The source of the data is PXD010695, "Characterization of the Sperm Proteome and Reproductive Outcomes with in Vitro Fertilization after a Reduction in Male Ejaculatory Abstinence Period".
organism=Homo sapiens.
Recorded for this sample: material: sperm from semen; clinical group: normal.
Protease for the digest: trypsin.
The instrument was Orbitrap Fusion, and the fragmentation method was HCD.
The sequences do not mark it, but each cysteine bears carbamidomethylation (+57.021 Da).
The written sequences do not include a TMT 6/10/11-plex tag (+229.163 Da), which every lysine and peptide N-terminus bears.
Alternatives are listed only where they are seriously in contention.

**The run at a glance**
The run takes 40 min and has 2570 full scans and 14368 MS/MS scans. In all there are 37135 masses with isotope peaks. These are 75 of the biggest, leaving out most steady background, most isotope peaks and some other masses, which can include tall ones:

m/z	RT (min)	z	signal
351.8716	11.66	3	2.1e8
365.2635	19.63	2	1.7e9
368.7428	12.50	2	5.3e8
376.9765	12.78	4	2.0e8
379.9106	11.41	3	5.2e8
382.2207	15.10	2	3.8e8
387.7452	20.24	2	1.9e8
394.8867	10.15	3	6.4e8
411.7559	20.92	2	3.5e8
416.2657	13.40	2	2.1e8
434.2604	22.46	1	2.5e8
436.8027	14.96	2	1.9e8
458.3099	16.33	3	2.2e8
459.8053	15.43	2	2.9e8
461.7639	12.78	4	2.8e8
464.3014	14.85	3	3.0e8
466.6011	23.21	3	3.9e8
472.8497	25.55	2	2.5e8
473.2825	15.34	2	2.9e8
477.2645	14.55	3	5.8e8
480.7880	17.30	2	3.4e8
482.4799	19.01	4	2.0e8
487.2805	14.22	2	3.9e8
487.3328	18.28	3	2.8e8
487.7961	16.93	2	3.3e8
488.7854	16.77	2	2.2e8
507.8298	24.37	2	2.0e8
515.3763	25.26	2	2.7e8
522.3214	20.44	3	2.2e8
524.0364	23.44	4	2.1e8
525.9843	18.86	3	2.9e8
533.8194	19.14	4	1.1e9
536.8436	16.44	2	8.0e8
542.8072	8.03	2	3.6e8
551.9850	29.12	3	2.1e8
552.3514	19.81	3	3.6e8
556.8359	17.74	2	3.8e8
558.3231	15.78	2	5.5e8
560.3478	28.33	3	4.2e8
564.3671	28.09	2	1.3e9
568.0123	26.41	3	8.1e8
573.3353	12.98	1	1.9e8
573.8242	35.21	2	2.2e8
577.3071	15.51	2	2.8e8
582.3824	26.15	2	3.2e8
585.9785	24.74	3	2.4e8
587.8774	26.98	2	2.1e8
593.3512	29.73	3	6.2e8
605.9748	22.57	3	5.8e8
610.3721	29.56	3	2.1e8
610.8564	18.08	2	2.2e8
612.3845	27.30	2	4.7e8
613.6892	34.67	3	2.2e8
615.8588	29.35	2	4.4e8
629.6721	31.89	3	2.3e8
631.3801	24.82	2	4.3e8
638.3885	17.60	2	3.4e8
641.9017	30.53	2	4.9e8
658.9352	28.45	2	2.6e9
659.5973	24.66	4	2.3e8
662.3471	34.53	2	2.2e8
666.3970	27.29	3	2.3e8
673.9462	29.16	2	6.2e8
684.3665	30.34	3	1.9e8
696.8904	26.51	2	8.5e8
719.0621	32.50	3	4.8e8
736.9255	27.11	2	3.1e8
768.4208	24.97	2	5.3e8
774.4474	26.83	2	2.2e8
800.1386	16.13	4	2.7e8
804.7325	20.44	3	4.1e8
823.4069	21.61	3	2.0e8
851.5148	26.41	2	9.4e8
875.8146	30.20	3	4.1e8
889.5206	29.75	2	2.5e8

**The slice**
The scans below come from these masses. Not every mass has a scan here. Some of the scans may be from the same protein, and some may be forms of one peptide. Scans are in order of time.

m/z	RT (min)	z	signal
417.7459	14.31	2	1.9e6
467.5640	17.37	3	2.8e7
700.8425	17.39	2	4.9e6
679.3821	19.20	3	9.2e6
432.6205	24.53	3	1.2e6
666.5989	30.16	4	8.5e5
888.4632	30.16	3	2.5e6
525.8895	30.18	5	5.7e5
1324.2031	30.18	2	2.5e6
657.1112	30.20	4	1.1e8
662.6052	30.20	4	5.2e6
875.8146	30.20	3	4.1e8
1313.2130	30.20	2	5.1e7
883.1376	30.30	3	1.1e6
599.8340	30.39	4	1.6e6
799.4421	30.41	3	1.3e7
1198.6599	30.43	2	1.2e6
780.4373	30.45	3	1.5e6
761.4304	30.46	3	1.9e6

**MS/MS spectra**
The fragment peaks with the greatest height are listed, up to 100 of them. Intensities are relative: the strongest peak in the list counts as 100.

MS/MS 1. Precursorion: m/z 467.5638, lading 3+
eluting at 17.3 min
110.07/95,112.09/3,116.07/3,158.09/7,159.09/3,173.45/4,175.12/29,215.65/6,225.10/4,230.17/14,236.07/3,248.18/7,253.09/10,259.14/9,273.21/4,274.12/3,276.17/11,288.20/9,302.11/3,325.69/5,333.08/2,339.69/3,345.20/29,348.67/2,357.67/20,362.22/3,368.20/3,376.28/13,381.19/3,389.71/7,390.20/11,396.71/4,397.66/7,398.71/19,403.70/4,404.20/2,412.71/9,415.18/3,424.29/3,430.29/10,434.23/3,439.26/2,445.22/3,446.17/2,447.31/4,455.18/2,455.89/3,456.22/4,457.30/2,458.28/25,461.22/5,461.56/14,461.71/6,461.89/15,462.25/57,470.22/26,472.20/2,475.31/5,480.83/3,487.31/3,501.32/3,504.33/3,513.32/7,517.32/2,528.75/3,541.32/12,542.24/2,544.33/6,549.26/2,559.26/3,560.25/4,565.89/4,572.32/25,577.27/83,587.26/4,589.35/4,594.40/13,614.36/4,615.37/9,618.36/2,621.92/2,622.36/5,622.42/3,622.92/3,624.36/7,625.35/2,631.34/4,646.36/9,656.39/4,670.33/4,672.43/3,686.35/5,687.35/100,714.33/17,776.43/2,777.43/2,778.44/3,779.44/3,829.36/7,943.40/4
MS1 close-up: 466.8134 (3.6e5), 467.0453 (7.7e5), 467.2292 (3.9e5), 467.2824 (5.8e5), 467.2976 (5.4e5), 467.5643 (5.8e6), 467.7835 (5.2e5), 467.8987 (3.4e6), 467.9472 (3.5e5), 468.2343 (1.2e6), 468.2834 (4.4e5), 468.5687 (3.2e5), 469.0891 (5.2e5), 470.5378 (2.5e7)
Rank 1: DINDHDWTR
Certainty: 0.99
Runners-up: -
Source protein: Semenogelin-2 (SEMG2, Q02383)
Annotation: 110.07: immonium H; 112.09: immonium R-NH3; 158.09: y1-NH3; 159.09: immonium W; 175.12: y1; 225.10: internal-DH-CO; 230.17: intact tag; 253.09: internal-DH; 259.14: y2-NH3; 274.12: internal-DW-CO; 276.17: y2; 302.11: internal-DW; 345.20: b1; 348.67: y5-H2O²⁺; 357.67: y5²⁺; 403.70: b5-H2O²⁺; 404.20: b5-NH3²⁺; 412.71: b5²⁺; 415.18: y6²⁺; 430.29: a2; 445.22: y3-NH3; 458.28: b2; 461.22: b6-H2O²⁺; 461.56: precursor-H2O³⁺; 461.71: b6-NH3²⁺; 461.89: precursor-NH3³⁺; 462.25: y3; 470.22: b6²⁺; 472.20: y7²⁺; 528.75: y8²⁺; 544.33: a3; 559.26: y4-H2O; 560.25: y4-NH3; 572.32: b3; 577.27: y4; 670.33: b4-NH3; 687.35: b4; 714.33: y5; 829.36: y6; 943.40: y7

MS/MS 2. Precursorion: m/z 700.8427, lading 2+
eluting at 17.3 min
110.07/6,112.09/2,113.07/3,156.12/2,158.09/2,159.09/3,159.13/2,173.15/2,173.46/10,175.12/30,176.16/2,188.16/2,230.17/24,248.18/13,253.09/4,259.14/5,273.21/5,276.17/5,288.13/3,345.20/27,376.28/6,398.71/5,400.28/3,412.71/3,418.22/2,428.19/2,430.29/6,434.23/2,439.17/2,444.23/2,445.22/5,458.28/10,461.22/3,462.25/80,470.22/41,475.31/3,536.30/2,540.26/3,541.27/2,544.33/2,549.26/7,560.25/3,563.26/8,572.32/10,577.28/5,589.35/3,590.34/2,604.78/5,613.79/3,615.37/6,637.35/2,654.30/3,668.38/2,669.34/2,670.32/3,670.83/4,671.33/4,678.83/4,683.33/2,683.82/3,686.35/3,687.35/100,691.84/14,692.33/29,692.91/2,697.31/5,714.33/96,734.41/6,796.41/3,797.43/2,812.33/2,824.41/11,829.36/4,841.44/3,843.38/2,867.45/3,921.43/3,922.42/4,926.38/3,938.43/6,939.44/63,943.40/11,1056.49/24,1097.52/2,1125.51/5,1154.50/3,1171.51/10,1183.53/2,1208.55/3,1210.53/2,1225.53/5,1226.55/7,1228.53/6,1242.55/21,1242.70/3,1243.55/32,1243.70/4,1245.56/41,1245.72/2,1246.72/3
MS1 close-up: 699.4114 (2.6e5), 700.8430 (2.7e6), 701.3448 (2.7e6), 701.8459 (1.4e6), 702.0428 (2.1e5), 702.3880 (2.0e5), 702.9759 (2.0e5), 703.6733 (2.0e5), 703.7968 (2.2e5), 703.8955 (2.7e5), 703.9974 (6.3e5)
The same neutral mass as scan 1, in a different charge state and at about the same time. Recurring here: that scan's b6²⁺, y1, y2, y3, y4, y5, y6 and y7.
Rank 1: DINDHDWTR
Certainty: 0.99
Runners-up: -
Source protein: Semenogelin-2 (SEMG2, Q02383)
Annotation: 110.07: immonium H; 112.09: immonium R-NH3; 158.09: y1-NH3; 159.09: immonium W; 175.12: y1; 230.17: intact tag; 253.09: internal-DH; 259.14: y2-NH3; 276.17: y2; 288.13: internal-WT; 345.20: b1; 412.71: b5²⁺; 430.29: a2; 439.17: internal-HDW; 444.23: y3-H2O; 445.22: y3-NH3; 458.28: b2; 461.22: b6-H2O²⁺; 462.25: y3; 470.22: b6²⁺; 544.33: a3; 560.25: y4-NH3; 563.26: b7²⁺; 572.32: b3; 577.28: y4; 604.78: b8-H2O²⁺; 613.79: b8²⁺; 669.34: b4-H2O; 670.32: b4-NH3; 687.35: b4; 691.84: precursor-H2O²⁺; 692.33: precursor-NH3²⁺; 697.31: y5-NH3; 714.33: y5; 796.41: a5; 812.33: y6-NH3; 824.41: b5; 829.36: y6; 921.43: b6-H2O; 922.42: b6-NH3; 926.38: y7-NH3; 939.44: b6; 943.40: y7; 1056.49: y8; 1097.52: a7; 1125.51: b7; 1208.55: b8-H2O

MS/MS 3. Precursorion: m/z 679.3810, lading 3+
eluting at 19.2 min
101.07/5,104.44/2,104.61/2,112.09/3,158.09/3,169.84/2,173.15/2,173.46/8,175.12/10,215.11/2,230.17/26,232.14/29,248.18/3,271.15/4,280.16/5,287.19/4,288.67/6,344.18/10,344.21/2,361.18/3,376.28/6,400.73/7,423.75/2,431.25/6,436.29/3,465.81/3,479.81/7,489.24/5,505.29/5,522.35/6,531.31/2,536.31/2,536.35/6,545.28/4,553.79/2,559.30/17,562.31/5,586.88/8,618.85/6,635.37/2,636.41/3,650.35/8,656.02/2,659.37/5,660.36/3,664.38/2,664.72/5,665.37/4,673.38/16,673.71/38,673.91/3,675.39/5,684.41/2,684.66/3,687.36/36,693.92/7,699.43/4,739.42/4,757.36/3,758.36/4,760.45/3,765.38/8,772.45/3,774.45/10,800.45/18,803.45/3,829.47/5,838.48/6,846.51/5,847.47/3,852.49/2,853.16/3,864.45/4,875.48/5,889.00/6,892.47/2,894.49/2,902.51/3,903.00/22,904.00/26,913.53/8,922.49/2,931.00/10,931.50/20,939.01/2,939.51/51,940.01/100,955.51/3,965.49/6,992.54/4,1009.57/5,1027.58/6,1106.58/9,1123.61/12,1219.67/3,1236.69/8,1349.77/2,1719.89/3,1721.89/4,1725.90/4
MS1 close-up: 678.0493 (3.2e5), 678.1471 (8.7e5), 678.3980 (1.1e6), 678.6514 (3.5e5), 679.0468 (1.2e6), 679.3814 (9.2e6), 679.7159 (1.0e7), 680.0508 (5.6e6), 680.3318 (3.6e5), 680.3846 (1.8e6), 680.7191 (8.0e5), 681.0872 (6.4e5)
Rank 1: GGSQQLLNYKQEGR
Certainty: 0.99
Runners-up: -
Source protein: Semenogelin-2 (SEMG2, Q02383)
Annotation: 101.07: immonium Q; 112.09: immonium R-NH3; 158.09: y1-NH3; 175.12: y1; 215.11: y2-NH3; 230.17: intact tag; 232.14: y2; 287.19: b1; 344.21: b2; 361.18: y3; 423.75: y5²⁺; 431.25: b3; 489.24: y4; 505.29: y6²⁺; 531.31: a4; 553.79: y7-NH3²⁺; 559.30: b4; 562.31: y7²⁺; 618.85: y8²⁺; 635.37: internal-NYK; 659.37: a5; 673.38: precursor-H2O³⁺; 673.71: precursor-NH3³⁺; 675.39: y9²⁺; 687.36: b5; 739.42: y10²⁺; 772.45: a6; 774.45: b10²⁺; 800.45: b6; 803.45: y11²⁺; 829.47: y5-NH3; 838.48: b11²⁺; 846.51: y5; 875.48: y13²⁺; 894.49: b12-NH3²⁺; 903.00: b12²⁺; 913.53: b7; 992.54: y6-NH3; 1009.57: y6; 1027.58: b8; 1106.58: y7-NH3; 1123.61: y7; 1219.67: y8-NH3; 1236.69: y8; 1349.77: y9

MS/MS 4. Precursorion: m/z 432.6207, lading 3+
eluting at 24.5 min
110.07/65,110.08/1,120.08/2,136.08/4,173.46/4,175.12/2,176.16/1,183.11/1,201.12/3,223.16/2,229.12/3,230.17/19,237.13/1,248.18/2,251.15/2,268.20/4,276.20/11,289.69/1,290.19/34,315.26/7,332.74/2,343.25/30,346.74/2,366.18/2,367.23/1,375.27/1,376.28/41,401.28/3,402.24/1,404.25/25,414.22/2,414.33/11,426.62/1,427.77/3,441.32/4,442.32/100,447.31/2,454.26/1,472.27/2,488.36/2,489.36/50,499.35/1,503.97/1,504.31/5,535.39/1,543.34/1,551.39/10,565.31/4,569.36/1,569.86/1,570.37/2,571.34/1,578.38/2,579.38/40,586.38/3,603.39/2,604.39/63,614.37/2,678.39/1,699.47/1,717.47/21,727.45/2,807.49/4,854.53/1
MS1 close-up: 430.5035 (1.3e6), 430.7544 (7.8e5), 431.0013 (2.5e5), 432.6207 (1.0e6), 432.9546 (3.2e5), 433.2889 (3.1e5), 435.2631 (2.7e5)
Rank 1: LVHLDLK
Certainty: 0.50
Runners-up: IVHLDLK (0.50)
Leucine and isoleucine cannot be told apart here.
Source protein: Proto-oncogene serine/threonine-protein kinase mos (MOS, P00540) (or a close relative)
Annotation for the first candidate: 110.07: immonium H; 201.12: internal-LD-CO; 223.16: internal-HL-CO; 229.12: internal-LD; 230.17: intact tag; 237.13: internal-VH; 251.15: internal-HL; 290.19: b3²⁺; 315.26: a1; 343.25: b1; 346.74: b4²⁺; 366.18: internal-HLD; 376.28: y1; 404.25: b5²⁺; 414.33: a2; 426.62: precursor-H2O³⁺; 427.77: y5²⁺; 442.32: b2; 489.36: y2; 551.39: a3; 579.38: b3; 586.38: y3-H2O; 604.39: y3; 699.47: y4-H2O; 717.47: y4; 807.49: b5; 854.53: y5

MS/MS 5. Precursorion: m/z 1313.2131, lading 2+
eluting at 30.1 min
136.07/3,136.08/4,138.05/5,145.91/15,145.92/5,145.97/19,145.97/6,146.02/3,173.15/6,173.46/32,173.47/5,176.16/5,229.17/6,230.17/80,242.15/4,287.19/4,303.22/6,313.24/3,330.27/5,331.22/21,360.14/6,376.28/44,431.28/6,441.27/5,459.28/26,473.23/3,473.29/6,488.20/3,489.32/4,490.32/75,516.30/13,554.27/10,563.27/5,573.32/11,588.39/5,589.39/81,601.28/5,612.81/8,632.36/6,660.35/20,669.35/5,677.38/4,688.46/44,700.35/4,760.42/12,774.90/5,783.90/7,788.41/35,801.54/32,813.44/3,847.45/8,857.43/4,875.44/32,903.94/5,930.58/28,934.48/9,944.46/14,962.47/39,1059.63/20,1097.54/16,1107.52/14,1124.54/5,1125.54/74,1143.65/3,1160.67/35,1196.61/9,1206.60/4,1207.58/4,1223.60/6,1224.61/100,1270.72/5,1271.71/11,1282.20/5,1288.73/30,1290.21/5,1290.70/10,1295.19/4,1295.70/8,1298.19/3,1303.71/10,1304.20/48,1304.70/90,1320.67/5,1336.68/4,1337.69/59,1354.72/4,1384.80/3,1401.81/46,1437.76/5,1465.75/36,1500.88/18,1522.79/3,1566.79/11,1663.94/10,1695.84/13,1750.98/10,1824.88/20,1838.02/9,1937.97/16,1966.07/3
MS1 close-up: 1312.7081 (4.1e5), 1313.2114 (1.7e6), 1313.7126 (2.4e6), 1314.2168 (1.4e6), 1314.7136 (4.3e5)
Rank 1: TQGGSQSSYVLQTEELVVNK
Certainty: 0.99
Runners-up: -
Source protein: Semenogelin-2 (SEMG2, Q02383)
Annotation: 136.08: immonium Y; 230.17: intact tag; 242.15: internal-LQ; 303.22: a1; 331.22: b1; 360.14: internal-TEE; 376.28: y1; 431.28: a2; 441.27: b2-H2O; 459.28: b2; 473.23: internal-TEEL; 473.29: y2-NH3; 488.20: internal-QTEE; 490.32: y2; 516.30: b3; 573.32: b4; 589.39: y3; 632.36: a5; 660.35: b5; 688.46: y4; 760.42: a6; 788.41: b6; 801.54: y5; 847.45: a7; 857.43: b7-H2O; 875.44: b7; 930.58: y6; 934.48: a8; 944.46: b8-H2O; 962.47: b8; 1059.63: y7; 1097.54: a9; 1107.52: b9-H2O; 1125.54: b9; 1143.65: y8-NH3; 1160.67: y8; 1196.61: a10; 1206.60: b10-H2O; 1207.58: b10-NH3; 1224.61: b10; 1270.72: y9-H2O; 1271.71: y9-NH3; 1288.73: y9; 1304.20: precursor-H2O²⁺; 1304.70: precursor-NH3²⁺; 1320.67: b11-NH3; 1337.69: b11; 1384.80: y10-NH3; 1401.81: y10; 1437.76: a12; 1465.75: b12; 1500.88: y11; 1566.79: b13; 1663.94: y12; 1695.84: b14; 1750.98: y13; 1824.88: b15; 1838.02: y14; 1937.97: b16; 1966.07: y15

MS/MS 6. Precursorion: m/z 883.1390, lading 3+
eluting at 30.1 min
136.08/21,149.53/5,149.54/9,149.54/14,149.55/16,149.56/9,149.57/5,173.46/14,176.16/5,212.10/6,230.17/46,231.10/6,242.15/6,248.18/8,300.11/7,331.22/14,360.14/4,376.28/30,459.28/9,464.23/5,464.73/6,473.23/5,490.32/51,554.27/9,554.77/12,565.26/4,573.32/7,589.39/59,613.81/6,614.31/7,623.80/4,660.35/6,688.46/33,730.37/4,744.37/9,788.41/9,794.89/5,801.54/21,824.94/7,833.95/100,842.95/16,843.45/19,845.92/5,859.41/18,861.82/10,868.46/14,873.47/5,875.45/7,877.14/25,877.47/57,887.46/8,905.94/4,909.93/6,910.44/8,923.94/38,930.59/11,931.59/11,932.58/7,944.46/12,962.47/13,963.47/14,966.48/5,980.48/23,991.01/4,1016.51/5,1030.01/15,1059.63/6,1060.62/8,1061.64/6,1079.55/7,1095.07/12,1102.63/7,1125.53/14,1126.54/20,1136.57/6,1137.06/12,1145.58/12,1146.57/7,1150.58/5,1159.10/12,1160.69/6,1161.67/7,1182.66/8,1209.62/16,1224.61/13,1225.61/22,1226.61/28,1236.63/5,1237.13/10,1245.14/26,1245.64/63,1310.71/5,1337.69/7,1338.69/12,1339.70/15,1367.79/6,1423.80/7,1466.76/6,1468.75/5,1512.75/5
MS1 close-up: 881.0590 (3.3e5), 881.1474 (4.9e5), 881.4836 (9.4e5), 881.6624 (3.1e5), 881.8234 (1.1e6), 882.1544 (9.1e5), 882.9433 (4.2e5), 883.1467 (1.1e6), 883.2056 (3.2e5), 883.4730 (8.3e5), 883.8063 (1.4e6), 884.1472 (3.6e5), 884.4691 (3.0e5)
Against scan 5, this peptide measures about 21.98 Da heavier. Shared peaks include that scan's b10, b11, y1, y2, y3, y4, y5 and y6. Moved by the same mass: that scan's y8 to 1182.66, y9 to 1310.71, y10 to 1423.80.
Rank 1: TQGGSQSSYVLQTEELVVNK with a sodium ion in place of a proton (+21.982 Da) (unlocalised)
Certainty: 0.90
Runners-up: -
Source protein: Semenogelin-2 (SEMG2, Q02383)
Annotation: 136.08: immonium Y; 230.17: intact tag; 331.22: b1; 376.28: y1; 459.28: b2; 490.32: y2; 573.32: b4; 589.39: y3; 660.35: b5; 688.46: y4; 788.41: b6; 801.54: y5; 875.45: b7; 877.14: precursor-H2O³⁺; 877.47: precursor-NH3³⁺; 930.59: y6; 931.59: y6 M+1; 944.46: b8-H2O; 962.47: b8; 963.47: b8 M+1; 1095.07: y18²⁺; 1125.53: b9; 1150.58: y19-NH3²⁺; 1159.10: y19²⁺; 1182.66: y8; 1224.61: b10; 1310.71: y9; 1337.69: b11; 1423.80: y10

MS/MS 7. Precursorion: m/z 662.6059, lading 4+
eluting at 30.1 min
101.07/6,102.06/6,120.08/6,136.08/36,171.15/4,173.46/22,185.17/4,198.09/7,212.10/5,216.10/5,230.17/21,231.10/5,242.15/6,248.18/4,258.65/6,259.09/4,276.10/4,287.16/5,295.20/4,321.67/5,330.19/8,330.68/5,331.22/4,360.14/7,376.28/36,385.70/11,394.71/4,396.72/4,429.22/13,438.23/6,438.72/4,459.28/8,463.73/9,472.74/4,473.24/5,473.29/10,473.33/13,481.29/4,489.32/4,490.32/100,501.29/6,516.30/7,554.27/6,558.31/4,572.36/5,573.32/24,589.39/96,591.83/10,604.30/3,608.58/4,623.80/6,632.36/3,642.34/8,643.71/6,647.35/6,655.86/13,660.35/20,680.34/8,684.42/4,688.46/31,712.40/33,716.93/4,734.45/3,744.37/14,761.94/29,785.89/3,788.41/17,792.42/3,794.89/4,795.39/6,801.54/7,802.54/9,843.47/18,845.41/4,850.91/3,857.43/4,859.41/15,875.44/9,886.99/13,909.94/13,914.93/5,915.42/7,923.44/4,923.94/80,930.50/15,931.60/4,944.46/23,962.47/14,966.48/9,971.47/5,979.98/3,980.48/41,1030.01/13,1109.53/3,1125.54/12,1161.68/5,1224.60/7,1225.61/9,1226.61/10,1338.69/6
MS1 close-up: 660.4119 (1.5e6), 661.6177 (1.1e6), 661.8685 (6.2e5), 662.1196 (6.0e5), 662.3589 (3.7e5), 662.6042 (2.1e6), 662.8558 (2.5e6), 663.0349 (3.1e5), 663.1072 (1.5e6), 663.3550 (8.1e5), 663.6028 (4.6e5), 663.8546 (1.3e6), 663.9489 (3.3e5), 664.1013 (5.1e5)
Same neutral mass as scan 6, in a different charge state and at about the same time. Recurring here: that scan's b8, b9, b10, y1, y2, y3, y4 and y5.
Rank 1: TQGGSQSSYVLQTEELVVNK with a sodium ion in place of a proton (+21.982 Da) (unlocalised)
Certainty: 0.90
Runners-up: -
Source protein: Semenogelin-2 (SEMG2, Q02383)
Annotation: 101.07: immonium Q; 102.06: immonium E; 136.08: immonium Y; 198.09: internal-SQ-H2O; 216.10: internal-SQ; 230.17: intact tag; 242.15: internal-LQ; 295.20: y3²⁺; 331.22: b1; 376.28: y1; 459.28: b2; 473.29: y2-NH3; 490.32: y2; 516.30: b3; 572.36: y3-NH3; 573.32: b4; 589.39: y3; 591.83: y8²⁺; 632.36: a5; 642.34: b5-H2O; 647.35: y9-NH3²⁺; 655.86: y9²⁺; 660.35: b5; 688.46: y4; 712.40: y10²⁺; 761.94: y11²⁺; 788.41: b6; 801.54: y5; 843.47: y12²⁺; 857.43: b7-H2O; 875.44: b7; 886.99: y13²⁺; 930.50: y14²⁺; 944.46: b8-H2O; 962.47: b8; 1125.54: b9; 1224.60: b10; 1225.61: b10 M+1; 1226.61: b10 M+2

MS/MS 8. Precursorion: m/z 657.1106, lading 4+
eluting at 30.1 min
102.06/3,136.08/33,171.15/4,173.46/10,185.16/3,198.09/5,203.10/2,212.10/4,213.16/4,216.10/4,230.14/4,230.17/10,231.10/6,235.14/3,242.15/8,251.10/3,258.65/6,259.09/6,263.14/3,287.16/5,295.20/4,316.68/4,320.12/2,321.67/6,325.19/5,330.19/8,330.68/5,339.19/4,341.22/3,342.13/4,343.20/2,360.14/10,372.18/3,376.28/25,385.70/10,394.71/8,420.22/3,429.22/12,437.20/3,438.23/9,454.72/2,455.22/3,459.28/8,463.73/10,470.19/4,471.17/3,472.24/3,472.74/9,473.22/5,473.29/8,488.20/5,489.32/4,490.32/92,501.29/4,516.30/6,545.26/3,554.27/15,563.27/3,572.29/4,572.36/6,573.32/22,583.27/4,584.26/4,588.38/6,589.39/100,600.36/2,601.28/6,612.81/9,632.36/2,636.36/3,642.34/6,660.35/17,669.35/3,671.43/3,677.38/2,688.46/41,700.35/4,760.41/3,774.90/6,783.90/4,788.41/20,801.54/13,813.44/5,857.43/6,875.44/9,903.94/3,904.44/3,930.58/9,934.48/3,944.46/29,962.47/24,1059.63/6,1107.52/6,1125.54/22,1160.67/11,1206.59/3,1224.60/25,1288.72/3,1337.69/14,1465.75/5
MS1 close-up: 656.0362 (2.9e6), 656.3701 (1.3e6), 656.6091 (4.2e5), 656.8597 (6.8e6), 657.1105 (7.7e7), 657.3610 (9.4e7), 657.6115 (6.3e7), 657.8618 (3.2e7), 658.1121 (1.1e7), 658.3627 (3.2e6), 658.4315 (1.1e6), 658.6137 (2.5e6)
Same neutral mass as scan 5, in a different charge state and at about the same time. The peaks in common include that scan's y2, y3, y4, y5, y6, y7, y8 and y9.
Rank 1: TQGGSQSSYVLQTEELVVNK
Certainty: 0.99
Runners-up: -
Source protein: Semenogelin-2 (SEMG2, Q02383)
Annotation: 102.06: immonium E; 136.08: immonium Y; 185.16: internal-VL-CO; 198.09: internal-SQ-H2O; 203.10: internal-TE-CO; 213.16: internal-VL; 216.10: internal-SQ; 230.17: intact tag; 231.10: internal-TE; 235.14: internal-YV-CO; 242.15: internal-LQ; 251.10: internal-SY; 259.09: internal-EE; 263.14: internal-YV; 295.20: y3²⁺; 325.19: internal-LQT-H2O; 341.22: internal-VLQ; 342.13: internal-TEE-H2O; 343.20: internal-LQT; 360.14: internal-TEE; 372.18: internal-EEL; 376.28: y1; 437.20: internal-SSYV; 459.28: b2; 472.24: internal-LQTE; 473.22: internal-TEEL; 473.29: y2-NH3; 488.20: internal-QTEE; 490.32: y2; 516.30: b3; 572.36: y3-NH3; 573.32: b4; 589.39: y3; 632.36: a5; 642.34: b5-H2O; 660.35: b5; 671.43: y4-NH3; 688.46: y4; 760.41: a6; 788.41: b6; 801.54: y5; 857.43: b7-H2O; 875.44: b7; 930.58: y6; 934.48: a8; 944.46: b8-H2O; 962.47: b8; 1059.63: y7; 1107.52: b9-H2O; 1125.54: b9; 1160.67: y8; 1206.59: b10-H2O; 1224.60: b10; 1288.72: y9; 1337.69: b11; 1465.75: b12

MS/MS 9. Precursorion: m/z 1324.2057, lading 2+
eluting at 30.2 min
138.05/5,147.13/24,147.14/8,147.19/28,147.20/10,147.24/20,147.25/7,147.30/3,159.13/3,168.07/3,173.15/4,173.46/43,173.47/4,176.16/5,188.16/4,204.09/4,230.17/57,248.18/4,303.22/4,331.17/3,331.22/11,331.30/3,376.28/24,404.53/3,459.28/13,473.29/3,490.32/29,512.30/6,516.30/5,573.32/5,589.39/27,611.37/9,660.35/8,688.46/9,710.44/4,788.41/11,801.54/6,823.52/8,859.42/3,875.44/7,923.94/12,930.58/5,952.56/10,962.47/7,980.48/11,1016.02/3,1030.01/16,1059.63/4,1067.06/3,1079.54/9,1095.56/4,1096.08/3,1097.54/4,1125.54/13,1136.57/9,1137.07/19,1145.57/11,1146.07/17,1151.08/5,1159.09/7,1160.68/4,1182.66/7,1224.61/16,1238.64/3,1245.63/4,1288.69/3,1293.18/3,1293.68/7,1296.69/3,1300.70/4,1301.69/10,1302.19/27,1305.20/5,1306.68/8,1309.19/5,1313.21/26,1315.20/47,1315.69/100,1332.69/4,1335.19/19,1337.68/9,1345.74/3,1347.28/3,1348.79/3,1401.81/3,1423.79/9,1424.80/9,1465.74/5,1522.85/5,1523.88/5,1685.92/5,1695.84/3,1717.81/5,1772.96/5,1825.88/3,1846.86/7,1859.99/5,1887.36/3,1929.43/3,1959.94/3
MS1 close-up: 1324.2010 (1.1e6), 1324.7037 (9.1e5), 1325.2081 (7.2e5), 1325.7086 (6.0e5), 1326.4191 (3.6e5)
Same neutral mass as scan 6, at another charge and at about the same time. A modification may sit on another residue here, which would move the fragments between the two sites. The peaks in common include scan 6's y1, y2, y3, y4, y5, y8, y10 and y19²⁺.
Rank 1: TQGGSQSSYVLQTEELVVNK, carrying a sodium ion in place of a proton (+21.982 Da) at an undetermined site
Certainty: 0.90
Runners-up: -
Source protein: Semenogelin-2 (SEMG2, Q02383)
Annotation: 230.17: intact tag; 303.22: a1; 331.22: b1; 376.28: y1; 459.28: b2; 473.29: y2-NH3; 490.32: y2; 516.30: b3; 573.32: b4; 589.39: y3; 660.35: b5; 688.46: y4; 788.41: b6; 801.54: y5; 875.44: b7; 952.56: y6; 962.47: b8; 1097.54: a9; 1125.54: b9; 1159.09: y19²⁺; 1182.66: y8; 1224.61: b10; 1293.68: y9-NH3; 1315.20: precursor-H2O²⁺; 1315.69: precursor-NH3²⁺; 1337.68: b11; 1423.79: y10; 1424.80: y10 M+1; 1465.74: b12; 1522.85: y11; 1685.92: y12; 1695.84: b14; 1772.96: y13; 1846.86: b15; 1859.99: y14; 1959.94: b16

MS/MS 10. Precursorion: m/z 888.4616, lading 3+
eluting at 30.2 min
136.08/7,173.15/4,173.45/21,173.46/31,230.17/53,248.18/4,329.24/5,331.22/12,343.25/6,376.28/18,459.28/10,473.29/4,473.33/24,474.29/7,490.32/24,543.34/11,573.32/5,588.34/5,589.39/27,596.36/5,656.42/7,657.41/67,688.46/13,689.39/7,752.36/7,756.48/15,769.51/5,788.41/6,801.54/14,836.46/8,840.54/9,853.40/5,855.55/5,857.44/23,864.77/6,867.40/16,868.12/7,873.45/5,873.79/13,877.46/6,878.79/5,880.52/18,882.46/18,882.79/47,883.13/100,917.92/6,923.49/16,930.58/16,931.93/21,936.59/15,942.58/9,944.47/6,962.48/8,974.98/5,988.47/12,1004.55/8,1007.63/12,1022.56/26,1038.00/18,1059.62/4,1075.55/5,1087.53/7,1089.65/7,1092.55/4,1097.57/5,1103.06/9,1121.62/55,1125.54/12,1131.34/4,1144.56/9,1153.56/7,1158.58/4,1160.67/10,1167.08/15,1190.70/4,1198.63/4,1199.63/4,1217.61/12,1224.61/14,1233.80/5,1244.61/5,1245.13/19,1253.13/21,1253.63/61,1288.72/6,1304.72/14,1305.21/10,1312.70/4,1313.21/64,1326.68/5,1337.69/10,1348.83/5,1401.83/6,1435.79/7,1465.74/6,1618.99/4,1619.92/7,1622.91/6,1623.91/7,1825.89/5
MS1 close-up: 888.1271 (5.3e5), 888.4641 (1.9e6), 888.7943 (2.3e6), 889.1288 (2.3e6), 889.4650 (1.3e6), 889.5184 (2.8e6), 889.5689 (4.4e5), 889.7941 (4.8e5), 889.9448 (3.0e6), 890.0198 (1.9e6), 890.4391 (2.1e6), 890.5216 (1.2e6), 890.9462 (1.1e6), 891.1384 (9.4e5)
Compared with scan 8, the neutral mass is about 37.95 Da heavier. Shared peaks include scan 8's b11, b12, y1, y2, y3, y4, y5 and y6. Moved by the same mass: that scan's y7 to 1097.57, y8 to 1198.63, y9 to 1326.68.
Rank 1: TQGGSQSSYVLQTEELVVNK + a calcium ion in place of two protons (+37.947 Da) (site open)
Certainty: 0.90
Runners-up: -
Source protein: Semenogelin-2 (SEMG2, Q02383)
Annotation: 136.08: immonium Y; 230.17: intact tag; 331.22: b1; 376.28: y1; 459.28: b2; 473.29: y2-NH3; 490.32: y2; 573.32: b4; 589.39: y3; 688.46: y4; 788.41: b6; 801.54: y5; 857.44: b7-H2O; 882.46: precursor-H2O³⁺; 882.79: precursor-NH3³⁺; 883.13: precursor-NH3³⁺ M+1; 930.58: y6; 944.47: b8-H2O; 962.48: b8; 1097.57: y7; 1103.06: y18²⁺; 1125.54: b9; 1158.58: y19-NH3²⁺; 1167.08: y19²⁺; 1198.63: y8; 1199.63: y8 M+1; 1224.61: b10; 1326.68: y9; 1337.69: b11; 1465.74: b12

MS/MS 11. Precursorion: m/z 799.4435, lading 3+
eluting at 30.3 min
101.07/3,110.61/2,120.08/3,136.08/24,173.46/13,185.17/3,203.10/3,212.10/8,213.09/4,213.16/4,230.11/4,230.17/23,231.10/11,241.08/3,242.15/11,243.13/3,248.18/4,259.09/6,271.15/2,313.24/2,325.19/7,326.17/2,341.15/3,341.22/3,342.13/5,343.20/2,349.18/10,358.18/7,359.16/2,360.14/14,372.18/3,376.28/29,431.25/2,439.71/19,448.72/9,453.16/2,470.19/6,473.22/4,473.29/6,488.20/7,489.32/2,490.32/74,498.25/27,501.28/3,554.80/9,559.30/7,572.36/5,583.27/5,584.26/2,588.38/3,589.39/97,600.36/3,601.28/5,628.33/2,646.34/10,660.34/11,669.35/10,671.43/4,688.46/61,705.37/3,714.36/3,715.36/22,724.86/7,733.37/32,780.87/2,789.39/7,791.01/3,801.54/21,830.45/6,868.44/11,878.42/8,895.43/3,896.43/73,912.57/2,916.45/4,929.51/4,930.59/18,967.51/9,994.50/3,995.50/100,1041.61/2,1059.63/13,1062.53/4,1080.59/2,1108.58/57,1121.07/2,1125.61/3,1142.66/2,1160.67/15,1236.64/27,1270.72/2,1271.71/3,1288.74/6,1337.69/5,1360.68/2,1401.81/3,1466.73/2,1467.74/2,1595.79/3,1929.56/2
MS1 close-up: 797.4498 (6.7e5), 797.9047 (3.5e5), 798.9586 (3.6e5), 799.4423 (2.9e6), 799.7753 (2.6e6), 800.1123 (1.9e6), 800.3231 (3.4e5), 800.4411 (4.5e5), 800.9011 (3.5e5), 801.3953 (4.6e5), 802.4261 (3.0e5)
Compared with scan 5, the neutral mass is about 229.10 Da lighter. The peaks in common include scan 5's y3, y4, y5, y6, y7, y8, y9 and y10. Shifted by that mass: scan 5's b5 to 431.25 (b3 here), b6 to 559.30 (b4 here), b7 to 646.34 (b5 here), b8 to 733.37 (b6 here), b9 to 896.43 (b7 here).
Rank 1: GGSQSSYVLQTEELVVNK
Certainty: 0.99
Runners-up: -
Source protein: Semenogelin-2 (SEMG2, Q02383)
Annotation: 101.07: immonium Q; 136.08: immonium Y; 185.17: internal-VL-CO; 203.10: internal-TE-CO; 212.10: internal-QT-H2O; 213.09: internal-TE-H2O; 213.16: internal-VL; 230.11: internal-QT; 230.17: intact tag; 231.10: internal-TE; 241.08: internal-EE-H2O; 242.15: internal-LQ; 243.13: internal-EL; 259.09: internal-EE; 325.19: internal-LQT-H2O; 341.15: internal-QTE-H2O; 341.22: internal-VLQ; 342.13: internal-TEE-H2O; 343.20: internal-LQT; 359.16: internal-QTE; 360.14: internal-TEE; 372.18: internal-EEL; 376.28: y1; 431.25: b3; 473.22: internal-TEEL; 473.29: y2-NH3; 488.20: internal-QTEE; 490.32: y2; 559.30: b4; 572.36: y3-NH3; 589.39: y3; 628.33: b5-H2O; 646.34: b5; 671.43: y4-NH3; 688.46: y4; 705.37: a6; 715.36: b6-H2O; 733.37: b6; 801.54: y5; 868.44: a7; 878.42: b7-H2O; 896.43: b7; 912.57: y6-H2O; 930.59: y6; 967.51: a8; 995.50: b8; 1041.61: y7-H2O; 1059.63: y7; 1080.59: a9; 1108.58: b9; 1142.66: y8-H2O; 1160.67: y8; 1236.64: b10; 1270.72: y9-H2O; 1271.71: y9-NH3; 1288.74: y9; 1337.69: b11; 1401.81: y10; 1466.73: b12; 1467.74: b12 M+1; 1595.79: b13

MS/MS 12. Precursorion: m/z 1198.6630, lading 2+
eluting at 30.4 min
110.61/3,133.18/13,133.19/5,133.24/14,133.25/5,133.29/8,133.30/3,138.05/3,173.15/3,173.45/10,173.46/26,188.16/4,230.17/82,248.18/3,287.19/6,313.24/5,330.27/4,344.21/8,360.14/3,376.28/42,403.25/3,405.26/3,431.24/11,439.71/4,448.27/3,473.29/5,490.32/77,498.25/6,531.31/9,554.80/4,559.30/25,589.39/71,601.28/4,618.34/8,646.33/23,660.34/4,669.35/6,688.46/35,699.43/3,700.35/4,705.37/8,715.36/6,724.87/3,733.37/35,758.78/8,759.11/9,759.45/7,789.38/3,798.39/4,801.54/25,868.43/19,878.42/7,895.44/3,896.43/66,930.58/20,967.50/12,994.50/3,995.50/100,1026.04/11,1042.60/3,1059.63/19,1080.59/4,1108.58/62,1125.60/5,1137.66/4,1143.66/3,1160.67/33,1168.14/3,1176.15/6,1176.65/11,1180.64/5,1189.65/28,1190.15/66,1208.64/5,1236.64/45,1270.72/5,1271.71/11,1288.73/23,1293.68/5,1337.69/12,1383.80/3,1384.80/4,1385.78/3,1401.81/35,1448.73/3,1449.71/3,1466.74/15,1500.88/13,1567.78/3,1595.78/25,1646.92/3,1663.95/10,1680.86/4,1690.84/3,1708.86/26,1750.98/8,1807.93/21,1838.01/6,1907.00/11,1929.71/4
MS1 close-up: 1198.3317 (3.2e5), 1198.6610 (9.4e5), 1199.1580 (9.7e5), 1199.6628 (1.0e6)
Same neutral mass as scan 11, in a different charge state and at about the same time. The peaks in common include that scan's y3, y4, y5, y6, y7, y8, y9 and y10.
Rank 1: GGSQSSYVLQTEELVVNK
Certainty: 0.99
Runners-up: -
Source protein: Semenogelin-2 (SEMG2, Q02383)
Annotation: 230.17: intact tag; 287.19: b1; 344.21: b2; 360.14: internal-TEE; 376.28: y1; 403.25: a3; 431.24: b3; 473.29: y2-NH3; 490.32: y2; 531.31: a4; 559.30: b4; 589.39: y3; 618.34: a5; 646.33: b5; 688.46: y4; 705.37: a6; 715.36: b6-H2O; 733.37: b6; 801.54: y5; 868.43: a7; 878.42: b7-H2O; 896.43: b7; 930.58: y6; 967.50: a8; 995.50: b8; 1042.60: y7-NH3; 1059.63: y7; 1080.59: a9; 1108.58: b9; 1160.67: y8; 1189.65: precursor-H2O²⁺; 1190.15: precursor-NH3²⁺; 1208.64: a10; 1236.64: b10; 1270.72: y9-H2O; 1271.71: y9-NH3; 1288.73: y9; 1337.69: b11; 1383.80: y10-H2O; 1384.80: y10-H2O M+1; 1401.81: y10; 1448.73: b12-H2O; 1449.71: b12-NH3; 1466.74: b12; 1500.88: y11; 1567.78: a13; 1595.78: b13; 1646.92: y12-NH3; 1663.95: y12; 1680.86: a14; 1690.84: b14-H2O; 1708.86: b14; 1750.98: y13; 1807.93: b15; 1838.01: y14; 1907.00: b16

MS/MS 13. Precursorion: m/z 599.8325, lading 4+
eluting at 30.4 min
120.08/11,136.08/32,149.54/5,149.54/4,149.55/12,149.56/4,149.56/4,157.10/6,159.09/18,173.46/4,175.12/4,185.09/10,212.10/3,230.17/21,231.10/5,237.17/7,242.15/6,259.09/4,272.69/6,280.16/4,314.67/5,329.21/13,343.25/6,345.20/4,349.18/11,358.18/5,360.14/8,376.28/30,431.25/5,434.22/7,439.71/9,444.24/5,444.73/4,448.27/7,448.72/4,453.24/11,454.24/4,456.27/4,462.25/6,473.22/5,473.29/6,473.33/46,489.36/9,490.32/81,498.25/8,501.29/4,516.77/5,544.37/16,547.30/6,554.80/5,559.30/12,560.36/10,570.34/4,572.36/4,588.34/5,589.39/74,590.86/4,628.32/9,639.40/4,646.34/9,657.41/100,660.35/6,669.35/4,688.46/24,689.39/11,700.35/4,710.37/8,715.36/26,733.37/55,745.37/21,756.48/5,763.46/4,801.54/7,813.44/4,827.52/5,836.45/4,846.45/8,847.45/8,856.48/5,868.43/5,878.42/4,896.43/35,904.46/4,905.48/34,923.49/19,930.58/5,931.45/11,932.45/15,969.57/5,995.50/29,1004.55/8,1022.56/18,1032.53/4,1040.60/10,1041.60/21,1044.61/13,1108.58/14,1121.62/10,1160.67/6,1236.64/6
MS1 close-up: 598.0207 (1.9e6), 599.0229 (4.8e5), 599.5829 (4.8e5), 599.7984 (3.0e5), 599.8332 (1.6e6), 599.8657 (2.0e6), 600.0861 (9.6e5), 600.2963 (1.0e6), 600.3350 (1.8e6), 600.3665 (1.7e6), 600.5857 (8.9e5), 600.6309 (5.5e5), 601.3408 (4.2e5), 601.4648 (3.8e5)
Same neutral mass as scan 11, in a different charge state and at about the same time. Recurring here: that scan's b10, y1, y2, y3, y4, y5, y6 and y8.
Rank 1: GGSQSSYVLQTEELVVNK
Certainty: 0.99
Runners-up: -
Source protein: Semenogelin-2 (SEMG2, Q02383)
Annotation: 136.08: immonium Y; 230.17: intact tag; 231.10: internal-TE; 242.15: internal-LQ; 259.09: internal-EE; 360.14: internal-TEE; 376.28: y1; 431.25: b3; 473.22: internal-TEEL; 473.29: y2-NH3; 490.32: y2; 559.30: b4; 572.36: y3-NH3; 589.39: y3; 628.32: b5-H2O; 646.34: b5; 688.46: y4; 715.36: b6-H2O; 733.37: b6; 801.54: y5; 868.43: a7; 878.42: b7-H2O; 896.43: b7; 930.58: y6; 995.50: b8; 1108.58: b9; 1160.67: y8; 1236.64: b10

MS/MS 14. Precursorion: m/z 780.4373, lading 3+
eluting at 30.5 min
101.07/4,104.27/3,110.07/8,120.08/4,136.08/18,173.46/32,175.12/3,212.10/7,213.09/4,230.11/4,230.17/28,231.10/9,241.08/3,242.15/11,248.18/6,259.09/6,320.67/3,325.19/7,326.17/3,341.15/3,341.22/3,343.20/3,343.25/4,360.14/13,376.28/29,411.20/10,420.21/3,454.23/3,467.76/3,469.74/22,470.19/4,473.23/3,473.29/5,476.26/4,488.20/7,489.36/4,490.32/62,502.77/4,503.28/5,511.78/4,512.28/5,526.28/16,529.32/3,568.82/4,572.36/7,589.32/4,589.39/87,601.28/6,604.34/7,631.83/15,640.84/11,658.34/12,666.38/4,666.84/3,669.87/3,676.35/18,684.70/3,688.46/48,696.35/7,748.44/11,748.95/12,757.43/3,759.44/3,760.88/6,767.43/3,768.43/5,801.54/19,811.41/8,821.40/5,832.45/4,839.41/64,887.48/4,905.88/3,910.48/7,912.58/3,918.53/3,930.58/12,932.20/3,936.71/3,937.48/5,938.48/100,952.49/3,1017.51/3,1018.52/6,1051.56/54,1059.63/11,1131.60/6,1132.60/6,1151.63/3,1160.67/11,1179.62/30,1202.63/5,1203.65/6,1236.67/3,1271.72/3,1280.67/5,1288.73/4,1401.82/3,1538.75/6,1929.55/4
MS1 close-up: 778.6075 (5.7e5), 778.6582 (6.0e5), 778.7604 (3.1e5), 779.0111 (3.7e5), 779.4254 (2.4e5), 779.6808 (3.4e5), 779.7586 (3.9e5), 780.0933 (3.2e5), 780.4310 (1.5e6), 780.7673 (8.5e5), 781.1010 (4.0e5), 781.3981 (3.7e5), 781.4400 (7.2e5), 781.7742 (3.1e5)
Against scan 13, the neutral mass is about 57.01 Da lighter. The peaks in common include that scan's y1, y2, y3, y4, y5, y6 and y8. Moved by the same mass: scan 13's b5 to 589.32 (b4 here), b6 to 676.35 (b5 here), b7 to 839.41 (b6 here), b8 to 938.48 (b7 here), b9 to 1051.56 (b8 here).
Rank 1: GSQSSYVLQTEELVVNK
Certainty: 0.99
Runners-up: -
Source protein: Semenogelin-2 (SEMG2, Q02383)
Annotation: 101.07: immonium Q; 136.08: immonium Y; 212.10: internal-QT-H2O; 213.09: internal-TE-H2O; 230.11: internal-QT; 230.17: intact tag; 231.10: internal-TE; 241.08: internal-EE-H2O; 242.15: internal-LQ; 259.09: internal-EE; 325.19: internal-LQT-H2O; 341.22: internal-VLQ; 343.20: internal-LQT; 360.14: internal-TEE; 376.28: y1; 473.23: internal-TEEL; 473.29: y2-NH3; 488.20: internal-QTEE; 490.32: y2; 572.36: y3-NH3; 589.32: b4; 589.39: y3; 658.34: b5-H2O; 676.35: b5; 688.46: y4; 801.54: y5; 811.41: a6; 821.40: b6-H2O; 839.41: b6; 910.48: a7; 912.58: y6-H2O; 930.58: y6; 938.48: b7; 1051.56: b8; 1059.63: y7; 1151.63: a9; 1160.67: y8; 1179.62: b9; 1280.67: b10; 1288.73: y9; 1401.82: y10; 1538.75: b12

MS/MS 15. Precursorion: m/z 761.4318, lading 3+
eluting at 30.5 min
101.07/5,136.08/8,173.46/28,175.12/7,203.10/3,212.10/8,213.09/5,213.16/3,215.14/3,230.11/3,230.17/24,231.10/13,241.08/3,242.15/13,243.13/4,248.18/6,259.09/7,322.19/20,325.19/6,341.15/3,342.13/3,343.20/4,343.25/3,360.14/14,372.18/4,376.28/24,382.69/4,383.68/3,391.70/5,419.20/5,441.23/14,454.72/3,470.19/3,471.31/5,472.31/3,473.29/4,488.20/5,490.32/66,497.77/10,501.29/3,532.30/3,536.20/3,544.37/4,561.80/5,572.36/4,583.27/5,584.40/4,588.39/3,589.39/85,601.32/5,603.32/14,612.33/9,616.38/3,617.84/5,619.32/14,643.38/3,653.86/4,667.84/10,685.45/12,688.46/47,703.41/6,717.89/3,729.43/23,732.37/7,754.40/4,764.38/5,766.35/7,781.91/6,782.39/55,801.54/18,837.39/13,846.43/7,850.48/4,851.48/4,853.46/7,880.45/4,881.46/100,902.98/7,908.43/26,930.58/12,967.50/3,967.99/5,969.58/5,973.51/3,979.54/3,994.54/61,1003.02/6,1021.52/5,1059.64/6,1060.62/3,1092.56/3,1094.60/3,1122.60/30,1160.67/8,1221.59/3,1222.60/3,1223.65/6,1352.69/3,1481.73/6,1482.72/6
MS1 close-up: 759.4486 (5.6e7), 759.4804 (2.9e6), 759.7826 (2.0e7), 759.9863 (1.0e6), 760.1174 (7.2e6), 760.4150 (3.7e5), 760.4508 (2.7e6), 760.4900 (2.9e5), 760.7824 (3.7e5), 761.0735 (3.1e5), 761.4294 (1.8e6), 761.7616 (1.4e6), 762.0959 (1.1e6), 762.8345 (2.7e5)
Against scan 14, the neutral mass is about 57.02 Da lighter. Shared peaks include that scan's y1, y2, y3, y4, y5, y6, y7 and y8. Moved by the same mass: that scan's b4 to 532.30 (b3 here), b5 to 619.32 (b4 here), b6 to 782.39 (b5 here), b7 to 881.46 (b6 here), b8 to 994.54 (b7 here).
Rank 1: SQSSYVLQTEELVVNK
Certainty: 0.90
Runners-up: -
Source protein: Semenogelin-2 (SEMG2, Q02383)
Annotation: 101.07: immonium Q; 136.08: immonium Y; 203.10: internal-TE-CO; 212.10: internal-QT-H2O; 213.09: internal-TE-H2O; 213.16: internal-VL; 215.14: internal-EL-CO; 230.11: internal-QT; 230.17: intact tag; 231.10: internal-TE; 241.08: internal-EE-H2O; 242.15: internal-LQ; 243.13: internal-EL; 259.09: internal-EE; 325.19: internal-LQT-H2O; 342.13: internal-TEE-H2O; 343.20: internal-LQT; 360.14: internal-TEE; 372.18: internal-EEL; 376.28: y1; 472.31: y2-H2O; 473.29: y2-NH3; 488.20: internal-QTEE; 490.32: y2; 532.30: b3; 572.36: y3-NH3; 589.39: y3; 619.32: b4; 688.46: y4; 754.40: a5; 764.38: b5-H2O; 782.39: b5; 801.54: y5; 853.46: a6; 881.46: b6; 930.58: y6; 994.54: b7; 1059.64: y7; 1122.60: b8; 1160.67: y8; 1223.65: b9; 1352.69: b10; 1481.73: b11

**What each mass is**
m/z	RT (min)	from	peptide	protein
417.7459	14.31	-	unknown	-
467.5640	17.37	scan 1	DINDHDWTR	SEMG2
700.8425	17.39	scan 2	DINDHDWTR	SEMG2
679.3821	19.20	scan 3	GGSQQLLNYKQEGR	SEMG2
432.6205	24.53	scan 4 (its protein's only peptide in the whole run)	LVHLDLK (I or L uncertain)	MOS (or a close relative) (rests on one peptide)
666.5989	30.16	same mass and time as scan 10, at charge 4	TQGGSQSSYVLQTEELVVNK, carrying a calcium ion in place of two protons (+37.947 Da) at an undetermined site	SEMG2
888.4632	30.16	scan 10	TQGGSQSSYVLQTEELVVNK + a calcium ion in place of two protons (+37.947 Da) (site open)	SEMG2
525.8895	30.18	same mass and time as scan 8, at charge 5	TQGGSQSSYVLQTEELVVNK	SEMG2
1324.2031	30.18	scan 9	TQGGSQSSYVLQTEELVVNK and a sodium ion in place of a proton (+21.982 Da), position not fixed by the fragments	SEMG2
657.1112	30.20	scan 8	TQGGSQSSYVLQTEELVVNK	SEMG2
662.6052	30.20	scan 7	TQGGSQSSYVLQTEELVVNK plus a sodium ion in place of a proton (+21.982 Da), site not determined	SEMG2
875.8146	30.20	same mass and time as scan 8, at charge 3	TQGGSQSSYVLQTEELVVNK	SEMG2
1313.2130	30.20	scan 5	TQGGSQSSYVLQTEELVVNK	SEMG2
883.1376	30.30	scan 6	TQGGSQSSYVLQTEELVVNK plus a sodium ion in place of a proton (+21.982 Da), site not determined	SEMG2
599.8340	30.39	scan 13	GGSQSSYVLQTEELVVNK	SEMG2
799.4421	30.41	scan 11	GGSQSSYVLQTEELVVNK	SEMG2
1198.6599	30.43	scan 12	GGSQSSYVLQTEELVVNK	SEMG2
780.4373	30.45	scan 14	GSQSSYVLQTEELVVNK	SEMG2
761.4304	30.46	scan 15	SQSSYVLQTEELVVNK	SEMG2

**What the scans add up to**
- Scans 1, 2, 3, 5, 6, 7, 8, 9, 10, 11, 12, 13, 14 and 15: 6 peptides of Semenogelin-2 (SEMG2, Q02383). These scans cover residues 72-80, 101-114 and 186-205 of its 582 residues.